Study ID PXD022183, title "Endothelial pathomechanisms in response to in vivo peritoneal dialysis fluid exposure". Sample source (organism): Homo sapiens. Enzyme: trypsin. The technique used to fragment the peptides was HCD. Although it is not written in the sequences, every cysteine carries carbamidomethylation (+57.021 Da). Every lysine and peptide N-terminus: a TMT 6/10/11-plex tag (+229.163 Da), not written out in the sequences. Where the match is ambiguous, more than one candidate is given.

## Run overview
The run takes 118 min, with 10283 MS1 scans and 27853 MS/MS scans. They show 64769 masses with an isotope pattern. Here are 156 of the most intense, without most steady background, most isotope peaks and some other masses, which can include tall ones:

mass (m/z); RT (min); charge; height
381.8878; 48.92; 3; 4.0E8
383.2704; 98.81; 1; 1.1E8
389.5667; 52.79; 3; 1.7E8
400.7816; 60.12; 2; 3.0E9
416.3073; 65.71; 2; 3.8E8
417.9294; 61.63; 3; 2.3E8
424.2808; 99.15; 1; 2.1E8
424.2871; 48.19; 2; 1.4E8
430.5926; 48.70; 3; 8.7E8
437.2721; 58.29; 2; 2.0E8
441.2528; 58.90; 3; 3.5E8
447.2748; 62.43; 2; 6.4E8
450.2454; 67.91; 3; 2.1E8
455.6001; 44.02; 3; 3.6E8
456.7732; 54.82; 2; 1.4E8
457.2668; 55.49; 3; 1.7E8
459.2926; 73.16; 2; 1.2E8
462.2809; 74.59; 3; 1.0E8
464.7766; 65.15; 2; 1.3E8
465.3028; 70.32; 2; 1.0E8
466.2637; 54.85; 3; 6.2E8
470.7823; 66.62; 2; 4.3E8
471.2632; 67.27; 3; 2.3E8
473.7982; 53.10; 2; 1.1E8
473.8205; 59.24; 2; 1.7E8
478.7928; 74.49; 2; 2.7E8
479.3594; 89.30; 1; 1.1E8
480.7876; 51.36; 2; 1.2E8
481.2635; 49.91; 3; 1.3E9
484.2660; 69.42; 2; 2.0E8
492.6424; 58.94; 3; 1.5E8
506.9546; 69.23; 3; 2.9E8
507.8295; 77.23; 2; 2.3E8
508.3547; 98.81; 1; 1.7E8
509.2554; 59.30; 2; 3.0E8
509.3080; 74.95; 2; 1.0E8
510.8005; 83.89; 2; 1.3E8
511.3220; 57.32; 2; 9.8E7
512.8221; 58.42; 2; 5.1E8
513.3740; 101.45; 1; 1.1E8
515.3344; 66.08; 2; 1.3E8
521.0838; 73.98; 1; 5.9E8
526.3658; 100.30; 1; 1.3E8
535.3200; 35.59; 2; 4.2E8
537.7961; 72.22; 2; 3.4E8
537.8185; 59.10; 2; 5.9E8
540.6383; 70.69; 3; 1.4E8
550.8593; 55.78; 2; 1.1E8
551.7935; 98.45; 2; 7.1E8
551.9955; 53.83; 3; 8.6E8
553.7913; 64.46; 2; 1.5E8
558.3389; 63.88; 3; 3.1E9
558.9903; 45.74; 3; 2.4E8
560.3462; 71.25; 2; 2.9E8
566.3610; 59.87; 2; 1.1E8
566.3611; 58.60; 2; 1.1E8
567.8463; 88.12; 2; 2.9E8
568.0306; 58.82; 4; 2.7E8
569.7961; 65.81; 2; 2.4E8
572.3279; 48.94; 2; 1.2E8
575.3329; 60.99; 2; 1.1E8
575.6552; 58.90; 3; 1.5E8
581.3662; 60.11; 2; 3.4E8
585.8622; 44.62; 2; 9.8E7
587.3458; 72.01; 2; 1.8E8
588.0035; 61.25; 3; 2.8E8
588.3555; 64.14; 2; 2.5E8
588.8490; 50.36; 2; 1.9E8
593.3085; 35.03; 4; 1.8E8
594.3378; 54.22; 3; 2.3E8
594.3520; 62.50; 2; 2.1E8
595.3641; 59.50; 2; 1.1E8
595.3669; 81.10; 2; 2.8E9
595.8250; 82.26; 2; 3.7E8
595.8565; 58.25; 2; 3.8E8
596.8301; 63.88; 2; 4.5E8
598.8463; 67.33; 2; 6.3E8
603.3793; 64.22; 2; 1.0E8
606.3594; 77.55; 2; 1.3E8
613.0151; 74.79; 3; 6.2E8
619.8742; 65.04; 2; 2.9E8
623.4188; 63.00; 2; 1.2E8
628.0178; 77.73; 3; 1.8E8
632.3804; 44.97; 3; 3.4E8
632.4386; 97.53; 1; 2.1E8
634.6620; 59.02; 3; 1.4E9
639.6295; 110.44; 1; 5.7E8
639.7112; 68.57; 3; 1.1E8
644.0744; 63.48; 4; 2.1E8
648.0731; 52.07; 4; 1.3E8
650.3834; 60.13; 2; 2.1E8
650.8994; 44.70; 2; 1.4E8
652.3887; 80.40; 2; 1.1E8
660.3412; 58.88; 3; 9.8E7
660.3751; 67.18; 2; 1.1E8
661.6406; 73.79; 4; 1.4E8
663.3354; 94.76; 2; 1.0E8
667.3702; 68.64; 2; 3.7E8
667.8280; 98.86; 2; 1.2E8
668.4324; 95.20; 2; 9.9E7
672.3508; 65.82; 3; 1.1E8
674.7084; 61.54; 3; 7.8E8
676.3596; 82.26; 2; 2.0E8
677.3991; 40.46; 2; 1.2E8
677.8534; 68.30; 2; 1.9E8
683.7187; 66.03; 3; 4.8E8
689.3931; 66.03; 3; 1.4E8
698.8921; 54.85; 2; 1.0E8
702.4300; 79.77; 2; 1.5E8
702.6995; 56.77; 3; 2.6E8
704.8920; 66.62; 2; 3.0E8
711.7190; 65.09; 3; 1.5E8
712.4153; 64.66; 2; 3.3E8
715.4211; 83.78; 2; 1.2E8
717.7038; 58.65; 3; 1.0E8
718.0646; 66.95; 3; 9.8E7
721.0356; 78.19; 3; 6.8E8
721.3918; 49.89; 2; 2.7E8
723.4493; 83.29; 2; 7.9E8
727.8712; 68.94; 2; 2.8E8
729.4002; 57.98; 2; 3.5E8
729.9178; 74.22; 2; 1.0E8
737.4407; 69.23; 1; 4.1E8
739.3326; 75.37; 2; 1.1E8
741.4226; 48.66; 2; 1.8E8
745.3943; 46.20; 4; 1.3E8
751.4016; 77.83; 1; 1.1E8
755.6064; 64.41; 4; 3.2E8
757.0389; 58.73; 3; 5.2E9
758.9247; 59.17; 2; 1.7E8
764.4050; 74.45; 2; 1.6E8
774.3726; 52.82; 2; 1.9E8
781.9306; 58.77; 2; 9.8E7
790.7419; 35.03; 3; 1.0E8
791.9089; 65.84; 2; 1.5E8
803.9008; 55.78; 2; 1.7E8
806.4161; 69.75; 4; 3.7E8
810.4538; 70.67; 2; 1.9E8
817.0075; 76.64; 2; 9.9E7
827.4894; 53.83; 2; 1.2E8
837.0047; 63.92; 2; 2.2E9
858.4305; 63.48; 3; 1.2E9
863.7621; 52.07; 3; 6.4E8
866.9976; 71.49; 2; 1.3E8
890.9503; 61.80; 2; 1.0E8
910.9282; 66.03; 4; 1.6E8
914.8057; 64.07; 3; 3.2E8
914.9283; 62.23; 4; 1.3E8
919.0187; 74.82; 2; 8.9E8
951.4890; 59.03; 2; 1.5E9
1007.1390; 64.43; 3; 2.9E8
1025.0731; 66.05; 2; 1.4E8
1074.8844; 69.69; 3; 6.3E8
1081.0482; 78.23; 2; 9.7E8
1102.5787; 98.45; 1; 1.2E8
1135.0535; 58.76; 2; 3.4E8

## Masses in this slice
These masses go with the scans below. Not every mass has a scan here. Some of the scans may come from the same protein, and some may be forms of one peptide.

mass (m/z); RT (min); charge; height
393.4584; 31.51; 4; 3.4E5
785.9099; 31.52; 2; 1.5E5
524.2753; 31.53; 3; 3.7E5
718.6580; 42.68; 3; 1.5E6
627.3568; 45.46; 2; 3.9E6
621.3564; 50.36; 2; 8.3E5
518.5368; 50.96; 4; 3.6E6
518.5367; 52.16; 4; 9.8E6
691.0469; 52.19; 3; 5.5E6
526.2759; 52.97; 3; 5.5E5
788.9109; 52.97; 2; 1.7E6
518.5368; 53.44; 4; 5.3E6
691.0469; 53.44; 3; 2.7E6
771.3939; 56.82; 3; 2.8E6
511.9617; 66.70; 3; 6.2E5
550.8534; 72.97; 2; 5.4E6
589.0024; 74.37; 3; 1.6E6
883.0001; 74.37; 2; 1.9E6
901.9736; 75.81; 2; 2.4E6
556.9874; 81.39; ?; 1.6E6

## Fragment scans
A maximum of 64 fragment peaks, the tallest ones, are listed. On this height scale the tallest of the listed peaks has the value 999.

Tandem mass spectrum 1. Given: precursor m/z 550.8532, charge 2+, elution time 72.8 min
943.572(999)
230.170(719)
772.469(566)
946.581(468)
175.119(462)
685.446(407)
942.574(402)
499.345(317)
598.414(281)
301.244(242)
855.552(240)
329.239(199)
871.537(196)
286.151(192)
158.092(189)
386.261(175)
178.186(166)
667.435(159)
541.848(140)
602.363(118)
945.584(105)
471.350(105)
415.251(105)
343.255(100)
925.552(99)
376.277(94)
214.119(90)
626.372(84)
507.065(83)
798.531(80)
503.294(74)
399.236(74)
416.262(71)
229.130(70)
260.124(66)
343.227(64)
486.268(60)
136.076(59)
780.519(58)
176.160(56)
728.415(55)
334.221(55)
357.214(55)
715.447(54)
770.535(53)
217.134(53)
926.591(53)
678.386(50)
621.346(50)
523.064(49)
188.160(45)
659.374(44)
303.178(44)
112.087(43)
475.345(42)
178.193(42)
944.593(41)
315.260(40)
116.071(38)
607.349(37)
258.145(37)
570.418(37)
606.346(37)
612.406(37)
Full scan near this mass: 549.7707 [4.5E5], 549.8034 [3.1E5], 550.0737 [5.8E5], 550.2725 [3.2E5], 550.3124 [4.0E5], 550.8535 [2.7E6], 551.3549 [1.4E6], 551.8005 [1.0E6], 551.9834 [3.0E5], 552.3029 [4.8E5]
Top hit: VGIVSLGAR
Estimated confidence: 99%
Other candidates: nothing close
Peaks accounted for:
m/z 112.087: imm R-NH3
m/z 158.092: y1-NH3
m/z 175.119: y1
m/z 229.130: y2-NH3
m/z 230.170: whole tag
m/z 258.145: int. SLG
m/z 286.151: y3-NH3
m/z 301.244: a1
m/z 303.178: y3
m/z 329.239: b1
m/z 357.214: int. GIVS
m/z 386.261: b2
m/z 399.236: y4-NH3
m/z 416.262: y4
m/z 471.350: a3
m/z 486.268: y5-NH3
m/z 499.345: b3
m/z 503.294: y5
m/z 541.848: prec-H2O²⁺
m/z 570.418: a4
m/z 598.414: b4
m/z 602.363: y6
m/z 667.435: b5-H2O
m/z 685.446: b5
m/z 715.447: y7
m/z 770.535: a6
m/z 772.469: y8
m/z 780.519: b6-H2O
m/z 798.531: b6
m/z 855.552: b7
m/z 926.591: b8

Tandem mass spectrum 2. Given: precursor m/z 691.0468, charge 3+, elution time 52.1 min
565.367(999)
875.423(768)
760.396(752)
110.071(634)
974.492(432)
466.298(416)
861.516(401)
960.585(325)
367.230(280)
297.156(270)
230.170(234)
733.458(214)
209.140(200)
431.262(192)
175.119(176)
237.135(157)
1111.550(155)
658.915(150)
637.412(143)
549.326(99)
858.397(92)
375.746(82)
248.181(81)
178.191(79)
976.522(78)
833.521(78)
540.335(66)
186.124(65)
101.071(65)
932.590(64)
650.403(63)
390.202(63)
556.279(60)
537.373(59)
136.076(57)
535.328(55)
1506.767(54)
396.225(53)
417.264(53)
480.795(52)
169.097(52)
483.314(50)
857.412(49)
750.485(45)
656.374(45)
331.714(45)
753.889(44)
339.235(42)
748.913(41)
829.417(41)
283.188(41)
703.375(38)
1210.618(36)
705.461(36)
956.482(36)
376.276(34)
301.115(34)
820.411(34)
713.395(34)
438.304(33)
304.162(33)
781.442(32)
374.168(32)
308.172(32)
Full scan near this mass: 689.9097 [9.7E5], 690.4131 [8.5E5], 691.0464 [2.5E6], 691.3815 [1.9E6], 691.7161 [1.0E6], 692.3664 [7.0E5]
Top hit: HVVPAQVHVN[Deamidated]GGALASER
Estimated confidence: 99%
Other candidates: nothing close
Peaks accounted for:
m/z 101.071: imm Q
m/z 110.071: imm H
m/z 169.097: int. PA
m/z 175.119: y1
m/z 209.140: int. VH-CO
m/z 230.170: whole tag
m/z 237.135: int. VH
m/z 283.188: b3²⁺
m/z 297.156: int. PAQ
m/z 301.115: int. N[Deamidated]GGA
m/z 304.162: y2
m/z 331.714: b4²⁺
m/z 339.235: a1
m/z 367.230: b1
m/z 374.168: y3-NH3
m/z 396.225: int. VPAQ
m/z 431.262: b6²⁺
m/z 438.304: a2
m/z 466.298: b2
m/z 480.795: b7²⁺
m/z 537.373: a3
m/z 549.326: b8²⁺
m/z 556.279: y11²⁺
m/z 565.367: b3
m/z 656.374: b10²⁺
m/z 703.375: y7
m/z 705.461: a5
m/z 713.395: b12²⁺
m/z 733.458: b5
m/z 748.913: b13²⁺
m/z 753.889: y15²⁺
m/z 760.396: y8
m/z 833.521: a6
m/z 857.412: y9-H2O
m/z 858.397: y9-NH3
m/z 861.516: b6
m/z 875.423: y9
m/z 932.590: a7
m/z 956.482: y10-H2O
m/z 960.585: b7
m/z 974.492: y10
m/z 1111.550: y11
m/z 1210.618: y12
m/z 1506.767: y15

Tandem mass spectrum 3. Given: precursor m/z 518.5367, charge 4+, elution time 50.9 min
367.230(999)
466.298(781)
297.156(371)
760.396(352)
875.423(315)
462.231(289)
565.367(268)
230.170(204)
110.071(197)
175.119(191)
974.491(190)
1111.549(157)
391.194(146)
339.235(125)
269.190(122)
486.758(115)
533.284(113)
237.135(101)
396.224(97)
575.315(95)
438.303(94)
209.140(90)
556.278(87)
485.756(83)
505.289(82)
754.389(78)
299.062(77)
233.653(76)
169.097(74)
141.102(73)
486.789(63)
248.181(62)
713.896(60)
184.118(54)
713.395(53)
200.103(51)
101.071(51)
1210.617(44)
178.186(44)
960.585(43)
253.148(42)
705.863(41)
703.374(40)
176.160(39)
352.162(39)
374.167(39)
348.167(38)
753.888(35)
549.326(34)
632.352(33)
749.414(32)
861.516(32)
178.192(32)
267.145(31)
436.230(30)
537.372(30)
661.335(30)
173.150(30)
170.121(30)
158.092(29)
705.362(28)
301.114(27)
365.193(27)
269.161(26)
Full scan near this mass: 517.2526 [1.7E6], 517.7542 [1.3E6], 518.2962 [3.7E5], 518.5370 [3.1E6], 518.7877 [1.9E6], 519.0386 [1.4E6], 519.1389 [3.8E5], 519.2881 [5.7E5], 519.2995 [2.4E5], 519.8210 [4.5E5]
Same neutral mass as scan 2, in a different charge state. Recurring here: that scan's y7, y8, y9, y10, y11, y11²⁺, y12 and y15²⁺.
Top hit: HVVPAQVHVN[Deamidated]GGALASER
Estimated confidence: 99%
Other candidates: nothing close
Peaks accounted for:
m/z 101.071: imm Q
m/z 110.071: imm H
m/z 141.102: int. PA-CO
m/z 158.092: y1-NH3
m/z 169.097: int. PA
m/z 175.119: y1
m/z 184.118: b1²⁺
m/z 200.103: int. AQ
m/z 209.140: int. VH-CO
m/z 230.170: whole tag
m/z 233.653: b2²⁺
m/z 237.135: int. VH
m/z 297.156: int. PAQ
m/z 301.114: int. N[Deamidated]GGA
m/z 339.235: a1
m/z 352.162: int. HVN[Deamidated]
m/z 365.193: int. QVH
m/z 367.230: b1
m/z 374.167: y3-NH3
m/z 391.194: y3
m/z 396.224: int. VPAQ
m/z 436.230: int. AQVH
m/z 438.303: a2
m/z 462.231: y4
m/z 466.298: b2
m/z 533.284: int. PAQVH
m/z 537.372: a3
m/z 549.326: b8²⁺
m/z 556.278: y11²⁺
m/z 565.367: b3
m/z 575.315: y5
m/z 632.352: int. PAQVHV
m/z 661.335: y13-NH3²⁺
m/z 703.374: y7
m/z 705.362: y14²⁺
m/z 705.863: y14²⁺ isotope
m/z 713.395: b12²⁺
m/z 713.896: b12²⁺ isotope
m/z 753.888: y15²⁺
m/z 760.396: y8
m/z 861.516: b6
m/z 875.423: y9
m/z 960.585: b7
m/z 974.491: y10
m/z 1111.549: y11
m/z 1210.617: y12

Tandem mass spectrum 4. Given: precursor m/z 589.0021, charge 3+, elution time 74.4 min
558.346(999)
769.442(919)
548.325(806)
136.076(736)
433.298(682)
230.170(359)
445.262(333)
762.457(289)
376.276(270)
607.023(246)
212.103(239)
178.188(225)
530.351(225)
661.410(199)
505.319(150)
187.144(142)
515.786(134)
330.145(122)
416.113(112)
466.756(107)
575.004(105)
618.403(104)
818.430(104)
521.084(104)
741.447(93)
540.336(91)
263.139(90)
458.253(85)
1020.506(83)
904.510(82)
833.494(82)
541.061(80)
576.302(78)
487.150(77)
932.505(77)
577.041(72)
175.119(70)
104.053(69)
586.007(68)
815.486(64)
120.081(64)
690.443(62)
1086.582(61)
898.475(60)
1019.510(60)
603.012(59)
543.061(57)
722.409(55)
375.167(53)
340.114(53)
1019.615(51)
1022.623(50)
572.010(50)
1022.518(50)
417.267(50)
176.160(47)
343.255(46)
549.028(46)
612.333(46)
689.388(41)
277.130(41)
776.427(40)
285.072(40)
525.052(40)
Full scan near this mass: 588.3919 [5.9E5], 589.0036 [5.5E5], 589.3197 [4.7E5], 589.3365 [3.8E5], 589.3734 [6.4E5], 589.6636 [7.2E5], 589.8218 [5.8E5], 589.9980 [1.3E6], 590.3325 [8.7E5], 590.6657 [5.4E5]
Top hit: AGSLPNYATIN[Deamidated]GK
Estimated confidence: 99%
Other candidates: nothing close
Peaks accounted for:
m/z 136.076: imm Y
m/z 212.103: int. PN
m/z 230.170: whole tag
m/z 375.167: int. PNY
m/z 376.276: y1
m/z 417.267: a3
m/z 433.298: y2
m/z 445.262: b3
m/z 530.351: a4
m/z 540.336: b4-H2O
m/z 548.325: y3
m/z 558.346: b4
m/z 661.410: y4
m/z 741.447: a6
m/z 762.457: y5
m/z 769.442: b6
m/z 815.486: y6-H2O
m/z 833.494: y6
m/z 904.510: a7
m/z 932.505: b7
m/z 1086.582: b9-H2O

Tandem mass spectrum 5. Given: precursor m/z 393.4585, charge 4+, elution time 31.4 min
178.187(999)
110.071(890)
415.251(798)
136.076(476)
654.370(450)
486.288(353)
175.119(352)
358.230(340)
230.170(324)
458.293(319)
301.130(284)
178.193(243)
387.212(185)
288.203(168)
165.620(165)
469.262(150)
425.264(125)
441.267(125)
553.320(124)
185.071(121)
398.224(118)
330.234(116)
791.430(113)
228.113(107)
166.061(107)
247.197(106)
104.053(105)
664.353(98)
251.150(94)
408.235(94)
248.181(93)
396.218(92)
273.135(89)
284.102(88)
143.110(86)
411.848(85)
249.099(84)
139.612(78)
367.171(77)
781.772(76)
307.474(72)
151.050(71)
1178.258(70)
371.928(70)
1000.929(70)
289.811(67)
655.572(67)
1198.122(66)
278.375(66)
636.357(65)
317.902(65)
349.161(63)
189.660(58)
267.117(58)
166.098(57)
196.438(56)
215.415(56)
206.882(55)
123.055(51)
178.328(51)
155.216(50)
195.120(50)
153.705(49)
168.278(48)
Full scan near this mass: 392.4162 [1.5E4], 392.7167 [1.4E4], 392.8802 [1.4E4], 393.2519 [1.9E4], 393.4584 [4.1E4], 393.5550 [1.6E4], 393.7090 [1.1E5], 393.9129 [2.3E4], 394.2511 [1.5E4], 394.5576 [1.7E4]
Top hit: QGAMYHTQHLR
Estimated confidence: 99%
Other candidates: nothing close
Peaks accounted for:
m/z 104.053: imm M
m/z 110.071: imm H
m/z 136.076: imm Y
m/z 175.119: y1
m/z 230.170: whole tag
m/z 251.150: int. HL
m/z 273.135: int. YH-CO
m/z 288.203: y2
m/z 301.130: int. YH
m/z 330.234: a1
m/z 349.161: int. HTQ-H2O
m/z 358.230: b1
m/z 367.171: int. HTQ
m/z 387.212: y6-H2O²⁺
m/z 396.218: y6²⁺
m/z 398.224: b2-NH3
m/z 408.235: y3-NH3
m/z 415.251: b2
m/z 425.264: y3
m/z 458.293: a3
m/z 469.262: b3-NH3
m/z 486.288: b3
m/z 553.320: y4
m/z 636.357: y5-H2O
m/z 654.370: y5
m/z 791.430: y6

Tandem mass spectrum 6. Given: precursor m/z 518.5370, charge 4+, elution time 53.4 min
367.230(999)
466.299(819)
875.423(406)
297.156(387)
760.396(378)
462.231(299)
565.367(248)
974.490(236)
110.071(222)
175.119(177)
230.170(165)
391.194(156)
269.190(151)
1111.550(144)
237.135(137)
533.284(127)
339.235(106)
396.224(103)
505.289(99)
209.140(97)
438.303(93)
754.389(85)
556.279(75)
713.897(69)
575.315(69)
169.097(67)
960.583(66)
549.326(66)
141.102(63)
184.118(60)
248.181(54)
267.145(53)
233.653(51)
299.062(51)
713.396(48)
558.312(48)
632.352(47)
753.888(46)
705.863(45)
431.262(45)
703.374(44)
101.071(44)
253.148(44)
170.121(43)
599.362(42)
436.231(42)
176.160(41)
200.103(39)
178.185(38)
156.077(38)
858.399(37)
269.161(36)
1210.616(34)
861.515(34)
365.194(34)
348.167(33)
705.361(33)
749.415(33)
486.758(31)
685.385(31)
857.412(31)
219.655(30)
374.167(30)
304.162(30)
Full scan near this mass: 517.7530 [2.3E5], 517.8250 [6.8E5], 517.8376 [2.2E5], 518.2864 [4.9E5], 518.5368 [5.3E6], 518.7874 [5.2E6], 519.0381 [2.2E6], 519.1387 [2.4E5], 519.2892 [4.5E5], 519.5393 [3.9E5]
Same neutral mass as scan 2, in a different charge state. The peaks in common include that scan's y7, y8, y9, y10, y11, y11²⁺, y12 and y15²⁺.
Top hit: HVVPAQVHVN[Deamidated]GGALASER
Estimated confidence: 99%
Other candidates: nothing close
Peaks accounted for:
m/z 101.071: imm Q
m/z 110.071: imm H
m/z 141.102: int. PA-CO
m/z 169.097: int. PA
m/z 175.119: y1
m/z 184.118: b1²⁺
m/z 200.103: int. AQ
m/z 209.140: int. VH-CO
m/z 230.170: whole tag
m/z 233.653: b2²⁺
m/z 237.135: int. VH
m/z 297.156: int. PAQ
m/z 304.162: y2
m/z 339.235: a1
m/z 365.194: int. QVH
m/z 367.230: b1
m/z 374.167: y3-NH3
m/z 391.194: y3
m/z 396.224: int. VPAQ
m/z 431.262: b6²⁺
m/z 436.231: int. AQVH
m/z 438.303: a2
m/z 462.231: y4
m/z 466.299: b2
m/z 533.284: int. PAQVH
m/z 549.326: b8²⁺
m/z 556.279: y11²⁺
m/z 565.367: b3
m/z 575.315: y5
m/z 632.352: int. PAQVHV
m/z 703.374: y7
m/z 705.361: y14²⁺
m/z 705.863: y14²⁺ isotope
m/z 713.396: b12²⁺
m/z 713.897: b12²⁺ isotope
m/z 753.888: y15²⁺
m/z 760.396: y8
m/z 857.412: y9-H2O
m/z 858.399: y9-NH3
m/z 861.515: b6
m/z 875.423: y9
m/z 960.583: b7
m/z 974.490: y10
m/z 1111.550: y11
m/z 1210.616: y12

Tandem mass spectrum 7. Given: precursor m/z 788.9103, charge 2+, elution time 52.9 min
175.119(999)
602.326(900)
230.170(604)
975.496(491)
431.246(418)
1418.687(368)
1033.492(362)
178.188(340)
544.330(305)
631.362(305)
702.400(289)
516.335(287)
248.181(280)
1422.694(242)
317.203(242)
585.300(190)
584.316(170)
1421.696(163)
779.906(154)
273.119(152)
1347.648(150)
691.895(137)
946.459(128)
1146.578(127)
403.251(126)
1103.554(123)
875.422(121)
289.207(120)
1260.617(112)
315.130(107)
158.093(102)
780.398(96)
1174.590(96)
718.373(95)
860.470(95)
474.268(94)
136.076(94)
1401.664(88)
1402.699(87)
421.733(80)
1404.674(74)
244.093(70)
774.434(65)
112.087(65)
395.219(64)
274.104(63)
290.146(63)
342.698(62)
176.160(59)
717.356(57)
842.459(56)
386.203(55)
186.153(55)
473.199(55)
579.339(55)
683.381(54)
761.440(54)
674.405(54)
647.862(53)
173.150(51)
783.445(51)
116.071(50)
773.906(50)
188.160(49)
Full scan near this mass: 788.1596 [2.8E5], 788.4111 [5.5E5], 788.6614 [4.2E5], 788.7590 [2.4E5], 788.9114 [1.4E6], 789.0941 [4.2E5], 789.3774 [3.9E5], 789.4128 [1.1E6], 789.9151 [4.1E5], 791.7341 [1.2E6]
Top hit: SNISASADQALDR
Estimated confidence: 99%
Other candidates: nothing close
Peaks accounted for:
m/z 112.087: imm R-NH3
m/z 158.093: y1-NH3
m/z 175.119: y1
m/z 230.170: whole tag
m/z 244.093: int. DQ
m/z 273.119: y2-NH3
m/z 274.104: int. SAD
m/z 289.207: a1
m/z 290.146: y2
m/z 315.130: int. ADQ
m/z 317.203: b1
m/z 386.203: y3-NH3
m/z 403.251: a2
m/z 431.246: b2
m/z 474.268: y4
m/z 516.335: a3
m/z 544.330: b3
m/z 584.316: y5-H2O
m/z 585.300: y5-NH3
m/z 602.326: y5
m/z 631.362: b4
m/z 674.405: a5
m/z 702.400: b5
m/z 717.356: y6
m/z 779.906: prec-H2O²⁺
m/z 780.398: prec-NH3²⁺
m/z 842.459: b7-H2O
m/z 860.470: b7
m/z 875.422: y8
m/z 946.459: y9
m/z 975.496: b8
m/z 1033.492: y10
m/z 1103.554: b9
m/z 1146.578: y11
m/z 1174.590: b10
m/z 1260.617: y12
m/z 1402.699: b12

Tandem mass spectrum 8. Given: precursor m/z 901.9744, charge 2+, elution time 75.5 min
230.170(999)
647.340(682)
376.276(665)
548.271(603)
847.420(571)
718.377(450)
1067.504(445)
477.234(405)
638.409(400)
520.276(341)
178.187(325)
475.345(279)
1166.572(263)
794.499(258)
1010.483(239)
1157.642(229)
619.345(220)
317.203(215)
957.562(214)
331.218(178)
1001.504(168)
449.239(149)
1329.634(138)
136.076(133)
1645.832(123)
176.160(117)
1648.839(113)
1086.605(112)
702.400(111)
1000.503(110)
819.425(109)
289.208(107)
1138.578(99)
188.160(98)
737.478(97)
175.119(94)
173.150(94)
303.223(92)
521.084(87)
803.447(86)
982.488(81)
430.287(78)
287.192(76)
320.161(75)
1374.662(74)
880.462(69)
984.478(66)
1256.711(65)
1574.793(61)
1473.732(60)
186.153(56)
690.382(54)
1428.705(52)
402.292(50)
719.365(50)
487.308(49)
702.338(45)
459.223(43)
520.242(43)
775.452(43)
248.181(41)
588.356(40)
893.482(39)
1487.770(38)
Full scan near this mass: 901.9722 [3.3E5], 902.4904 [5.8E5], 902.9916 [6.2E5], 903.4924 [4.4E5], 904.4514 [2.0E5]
Top hit: TVGTNTPPSPGFGWR
Estimated confidence: 90%
Other candidates: nothing close
Peaks accounted for:
m/z 175.119: y1
m/z 230.170: whole tag
m/z 303.223: a1
m/z 331.218: b1
m/z 402.292: a2
m/z 430.287: b2
m/z 487.308: b3
m/z 588.356: b4
m/z 702.338: y6-NH3
m/z 702.400: b5
m/z 719.365: y6
m/z 775.452: a6
m/z 803.447: b6
m/z 982.488: y9-H2O
m/z 1000.503: y9
Likely co-fragmented peptide: SCAVAEYGVYVK/2 at m/z 902.49, with y1 376.276, y2 475.345, b2 477.234, b3 548.271, y3 638.409, b4 647.340, b5 718.377, y4 737.478, y5 794.499, b6 847.420, y6 957.562, b7 1010.483, b8 1067.504, y7 1086.605, y8 1157.642, b9 1166.572, y9 1256.711, b10 1329.634, b11 1428.705, y11 1487.770

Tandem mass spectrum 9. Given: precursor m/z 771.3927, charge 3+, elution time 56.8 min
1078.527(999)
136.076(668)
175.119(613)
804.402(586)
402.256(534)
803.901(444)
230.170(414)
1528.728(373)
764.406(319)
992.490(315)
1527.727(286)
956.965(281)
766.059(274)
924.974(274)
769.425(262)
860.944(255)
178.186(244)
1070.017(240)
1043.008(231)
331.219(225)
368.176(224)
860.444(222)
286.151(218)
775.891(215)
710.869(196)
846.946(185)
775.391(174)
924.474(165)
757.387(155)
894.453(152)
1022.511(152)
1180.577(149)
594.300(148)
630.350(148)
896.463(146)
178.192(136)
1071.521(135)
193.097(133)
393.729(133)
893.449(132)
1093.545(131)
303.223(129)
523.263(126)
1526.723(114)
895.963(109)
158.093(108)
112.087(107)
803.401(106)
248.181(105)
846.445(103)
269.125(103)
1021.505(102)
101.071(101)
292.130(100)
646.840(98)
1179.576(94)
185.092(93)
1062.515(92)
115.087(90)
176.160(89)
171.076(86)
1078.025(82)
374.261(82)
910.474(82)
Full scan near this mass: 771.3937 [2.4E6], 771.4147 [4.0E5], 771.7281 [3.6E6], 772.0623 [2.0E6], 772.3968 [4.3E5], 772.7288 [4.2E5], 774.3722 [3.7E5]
Top hit: TAPMRPSYSAQEGLAGYQR
Estimated confidence: 99%
Other candidates: nothing close
Peaks accounted for:
m/z 101.071: imm Q
m/z 112.087: imm R-NH3
m/z 136.076: imm Y
m/z 158.093: y1-NH3
m/z 175.119: y1
m/z 230.170: whole tag
m/z 286.151: y2-NH3
m/z 292.130: int. AGY
m/z 303.223: a1
m/z 331.219: b1
m/z 374.261: a2
m/z 393.729: b5²⁺
m/z 402.256: b2
m/z 523.263: y4
m/z 594.300: y5
m/z 630.350: b4
m/z 764.406: y7
m/z 769.425: b5-NH3
m/z 803.401: b13²⁺
m/z 893.449: y8
m/z 1021.505: y9
m/z 1179.576: y11
m/z 1526.723: y14

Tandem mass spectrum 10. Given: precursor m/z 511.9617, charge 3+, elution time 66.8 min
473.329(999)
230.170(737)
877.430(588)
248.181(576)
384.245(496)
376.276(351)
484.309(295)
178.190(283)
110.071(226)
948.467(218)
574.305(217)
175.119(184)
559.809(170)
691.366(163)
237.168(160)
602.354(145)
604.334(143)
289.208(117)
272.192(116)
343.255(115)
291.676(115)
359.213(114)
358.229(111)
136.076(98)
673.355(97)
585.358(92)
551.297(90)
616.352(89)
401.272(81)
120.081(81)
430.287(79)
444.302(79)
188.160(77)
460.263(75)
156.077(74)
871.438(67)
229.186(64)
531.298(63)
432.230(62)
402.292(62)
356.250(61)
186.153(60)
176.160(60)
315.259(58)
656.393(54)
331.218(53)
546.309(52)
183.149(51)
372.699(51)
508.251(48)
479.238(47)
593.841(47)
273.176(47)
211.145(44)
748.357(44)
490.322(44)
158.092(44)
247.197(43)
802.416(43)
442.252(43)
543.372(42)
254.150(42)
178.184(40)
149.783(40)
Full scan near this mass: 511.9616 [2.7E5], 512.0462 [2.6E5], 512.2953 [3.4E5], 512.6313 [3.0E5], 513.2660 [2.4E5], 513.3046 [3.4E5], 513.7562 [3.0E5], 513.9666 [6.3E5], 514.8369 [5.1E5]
Top hit: ITCSGEALPK
Estimated confidence: 99%
Other candidates: nothing close
Peaks accounted for:
m/z 230.170: whole tag
m/z 237.168: y2²⁺
m/z 315.259: a1
m/z 343.255: b1
m/z 376.276: y1
m/z 444.302: b2
m/z 473.329: y2
m/z 604.334: b3
m/z 673.355: b4-H2O
m/z 691.366: b4
m/z 877.430: b6
m/z 948.467: b7

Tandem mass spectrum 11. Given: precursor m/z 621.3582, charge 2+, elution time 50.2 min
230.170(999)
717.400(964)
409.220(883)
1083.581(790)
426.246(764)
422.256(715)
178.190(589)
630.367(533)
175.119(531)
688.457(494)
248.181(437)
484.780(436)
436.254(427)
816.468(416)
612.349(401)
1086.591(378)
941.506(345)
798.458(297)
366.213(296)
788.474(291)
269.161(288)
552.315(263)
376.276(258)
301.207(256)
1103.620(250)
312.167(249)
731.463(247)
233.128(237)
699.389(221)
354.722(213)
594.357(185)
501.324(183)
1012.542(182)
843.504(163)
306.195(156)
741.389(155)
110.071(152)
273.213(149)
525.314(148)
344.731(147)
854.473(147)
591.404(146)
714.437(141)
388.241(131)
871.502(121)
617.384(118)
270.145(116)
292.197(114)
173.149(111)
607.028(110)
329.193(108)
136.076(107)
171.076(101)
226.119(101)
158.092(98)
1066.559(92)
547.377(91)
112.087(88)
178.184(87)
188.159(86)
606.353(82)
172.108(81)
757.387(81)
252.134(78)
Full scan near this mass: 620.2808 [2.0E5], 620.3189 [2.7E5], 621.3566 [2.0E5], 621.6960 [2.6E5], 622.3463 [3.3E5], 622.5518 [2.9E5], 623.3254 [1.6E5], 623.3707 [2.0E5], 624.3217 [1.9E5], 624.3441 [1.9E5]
Top hit: ASLESVPPGR
Estimated confidence: 99%
Other candidates: nothing close
Peaks accounted for:
m/z 112.087: imm R-NH3
m/z 158.092: y1-NH3
m/z 175.119: y1
m/z 230.170: whole tag
m/z 252.134: int. PPG
m/z 273.213: a1
m/z 301.207: b1
m/z 312.167: y3-NH3
m/z 329.193: y3
m/z 388.241: b2
m/z 409.220: y4-NH3
m/z 426.246: y4
m/z 501.324: b3
m/z 525.314: y5
m/z 612.349: y6
m/z 630.367: b4
m/z 699.389: b5-H2O
m/z 717.400: b5
m/z 741.389: y7
m/z 788.474: a6
m/z 798.458: b6-H2O
m/z 816.468: b6
m/z 854.473: y8
m/z 941.506: y9

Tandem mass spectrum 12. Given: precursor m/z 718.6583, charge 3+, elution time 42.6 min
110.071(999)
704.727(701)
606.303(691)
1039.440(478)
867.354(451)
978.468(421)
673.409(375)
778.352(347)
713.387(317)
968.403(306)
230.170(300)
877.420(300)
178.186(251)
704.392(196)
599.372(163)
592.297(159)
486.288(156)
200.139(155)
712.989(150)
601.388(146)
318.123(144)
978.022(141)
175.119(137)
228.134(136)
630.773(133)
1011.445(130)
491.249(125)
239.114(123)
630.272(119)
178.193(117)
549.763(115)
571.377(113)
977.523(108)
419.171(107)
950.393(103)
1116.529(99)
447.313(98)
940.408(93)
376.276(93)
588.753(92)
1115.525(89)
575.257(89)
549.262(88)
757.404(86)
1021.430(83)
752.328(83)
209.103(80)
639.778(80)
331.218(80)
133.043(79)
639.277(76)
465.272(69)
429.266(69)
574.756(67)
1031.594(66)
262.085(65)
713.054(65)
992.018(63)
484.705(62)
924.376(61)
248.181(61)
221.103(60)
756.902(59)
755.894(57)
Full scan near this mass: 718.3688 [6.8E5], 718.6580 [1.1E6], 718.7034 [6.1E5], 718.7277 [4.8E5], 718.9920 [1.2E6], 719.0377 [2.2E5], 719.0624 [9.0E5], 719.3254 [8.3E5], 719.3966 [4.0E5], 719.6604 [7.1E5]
Top hit: TCTCDTAHTVGDGLTCR
Estimated confidence: 99%
Other candidates: nothing close
Peaks accounted for:
m/z 110.071: imm H
m/z 133.043: imm C(cam)
m/z 175.119: y1
m/z 209.103: int. AH
m/z 221.103: int. HT-H2O
m/z 230.170: whole tag
m/z 239.114: int. HT
m/z 262.085: int. CT
m/z 318.123: y2-NH3
m/z 331.218: b1
m/z 419.171: y3-NH3
m/z 491.249: b2
m/z 549.262: y10-H2O²⁺
m/z 549.763: y10-H2O²⁺ isotope
m/z 588.753: b8²⁺
m/z 592.297: b3
m/z 606.303: y5
m/z 630.272: b9-H2O²⁺
m/z 630.773: b9-H2O²⁺ isotope
m/z 639.277: b9²⁺
m/z 639.778: b9²⁺ isotope
m/z 712.989: prec-NH3³⁺
m/z 752.328: b4
m/z 778.352: y7
m/z 867.354: b5
m/z 877.420: y8
m/z 940.408: a6
m/z 950.393: b6-H2O
m/z 968.403: b6
m/z 978.468: y9
m/z 1011.445: a7
m/z 1021.430: b7-H2O
m/z 1039.440: b7
m/z 1115.525: y10
m/z 1116.529: y10 isotope

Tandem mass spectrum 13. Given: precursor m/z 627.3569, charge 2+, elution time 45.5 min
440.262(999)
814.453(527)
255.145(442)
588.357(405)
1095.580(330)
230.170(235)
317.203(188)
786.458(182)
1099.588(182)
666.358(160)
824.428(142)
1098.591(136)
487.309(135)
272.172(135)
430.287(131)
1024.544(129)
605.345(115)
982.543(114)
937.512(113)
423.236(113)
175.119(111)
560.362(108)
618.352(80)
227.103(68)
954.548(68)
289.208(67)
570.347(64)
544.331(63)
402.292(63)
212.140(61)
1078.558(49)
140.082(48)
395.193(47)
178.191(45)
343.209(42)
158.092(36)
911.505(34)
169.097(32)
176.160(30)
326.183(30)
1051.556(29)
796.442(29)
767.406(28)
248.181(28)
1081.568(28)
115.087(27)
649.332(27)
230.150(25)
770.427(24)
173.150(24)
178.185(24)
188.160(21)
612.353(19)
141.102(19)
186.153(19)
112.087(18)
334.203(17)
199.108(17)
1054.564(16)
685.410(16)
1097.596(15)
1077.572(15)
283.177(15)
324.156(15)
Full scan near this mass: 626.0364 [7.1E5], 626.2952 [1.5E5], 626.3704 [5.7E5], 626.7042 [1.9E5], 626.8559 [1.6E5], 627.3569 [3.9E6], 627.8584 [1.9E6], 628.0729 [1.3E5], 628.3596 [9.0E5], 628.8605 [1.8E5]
Top hit: SLGTPEPAPR
Estimated confidence: 99%
Other candidates: nothing close
Peaks accounted for:
m/z 112.087: imm R-NH3
m/z 141.102: int. PA-CO
m/z 158.092: y1-NH3
m/z 169.097: int. PA
m/z 175.119: y1
m/z 199.108: int. TP
m/z 227.103: int. PE
m/z 230.170: whole tag
m/z 255.145: y2-NH3
m/z 272.172: y2
m/z 289.208: a1
m/z 317.203: b1
m/z 324.156: int. PEP
m/z 326.183: y3-NH3
m/z 343.209: y3
m/z 395.193: int. PEPA
m/z 402.292: a2
m/z 423.236: y4-NH3
m/z 430.287: b2
m/z 440.262: y4
m/z 487.309: b3
m/z 560.362: a4
m/z 570.347: b4-H2O
m/z 588.357: b4
m/z 618.352: prec-H2O²⁺
m/z 649.332: y6-NH3
m/z 666.358: y6
m/z 685.410: b5
m/z 767.406: y7
m/z 786.458: a6
m/z 796.442: b6-H2O
m/z 814.453: b6
m/z 824.428: y8
m/z 911.505: b7
m/z 937.512: y9
m/z 954.548: a8
m/z 982.543: b8

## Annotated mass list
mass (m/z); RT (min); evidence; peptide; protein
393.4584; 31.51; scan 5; QGAMYHTQHLR; TNS1
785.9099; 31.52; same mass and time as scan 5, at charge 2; QGAMYHTQHLR; TNS1
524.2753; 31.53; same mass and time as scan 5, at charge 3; QGAMYHTQHLR; TNS1
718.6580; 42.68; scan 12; TCTCDTAHTVGDGLTCR; STAB1
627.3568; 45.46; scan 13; SLGTPEPAPR; TNS1
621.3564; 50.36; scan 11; ASLESVPPGR; TNS1
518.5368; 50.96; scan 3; HVVPAQVHVN[Deamidated]GGALASER; TNS1
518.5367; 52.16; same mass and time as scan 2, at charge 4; HVVPAQVHVN[Deamidated]GGALASER; TNS1
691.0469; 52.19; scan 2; HVVPAQVHVN[Deamidated]GGALASER; TNS1
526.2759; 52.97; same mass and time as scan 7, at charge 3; SNISASADQALDR; TNS1
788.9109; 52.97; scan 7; SNISASADQALDR; TNS1
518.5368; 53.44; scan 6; HVVPAQVHVN[Deamidated]GGALASER; TNS1
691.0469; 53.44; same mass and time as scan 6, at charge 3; HVVPAQVHVN[Deamidated]GGALASER; TNS1
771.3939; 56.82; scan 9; TAPMRPSYSAQEGLAGYQR; TNS1
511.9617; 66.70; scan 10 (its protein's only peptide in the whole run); ITCSGEALPK; IGLV3-16 (rests on one peptide)
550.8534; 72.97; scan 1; VGIVSLGAR; STAB1
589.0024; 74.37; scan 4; AGSLPNYATIN[Deamidated]GK; TNS1
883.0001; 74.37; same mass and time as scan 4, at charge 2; AGSLPNYATIN[Deamidated]GK; TNS1
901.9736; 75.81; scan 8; TVGTNTPPSPGFGWR; TNS1
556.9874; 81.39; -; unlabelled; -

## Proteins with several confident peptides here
- Scans 1 and 12: 2 peptides of Stabilin-1 (STAB1, Q9NY15). These scans cover residues 1566-1582 and 2280-2288 of its 2570 residues.
- Scans 2, 3, 4, 5, 6, 7, 8, 9, 11 and 13: 8 peptides of Tensin-1 (TNS1, Q9HBL0). These scans cover residues 256-268, 579-589, 604-621, 700-718, 897-916, 1288-1302 and 1502-1514 of its 1839 residues.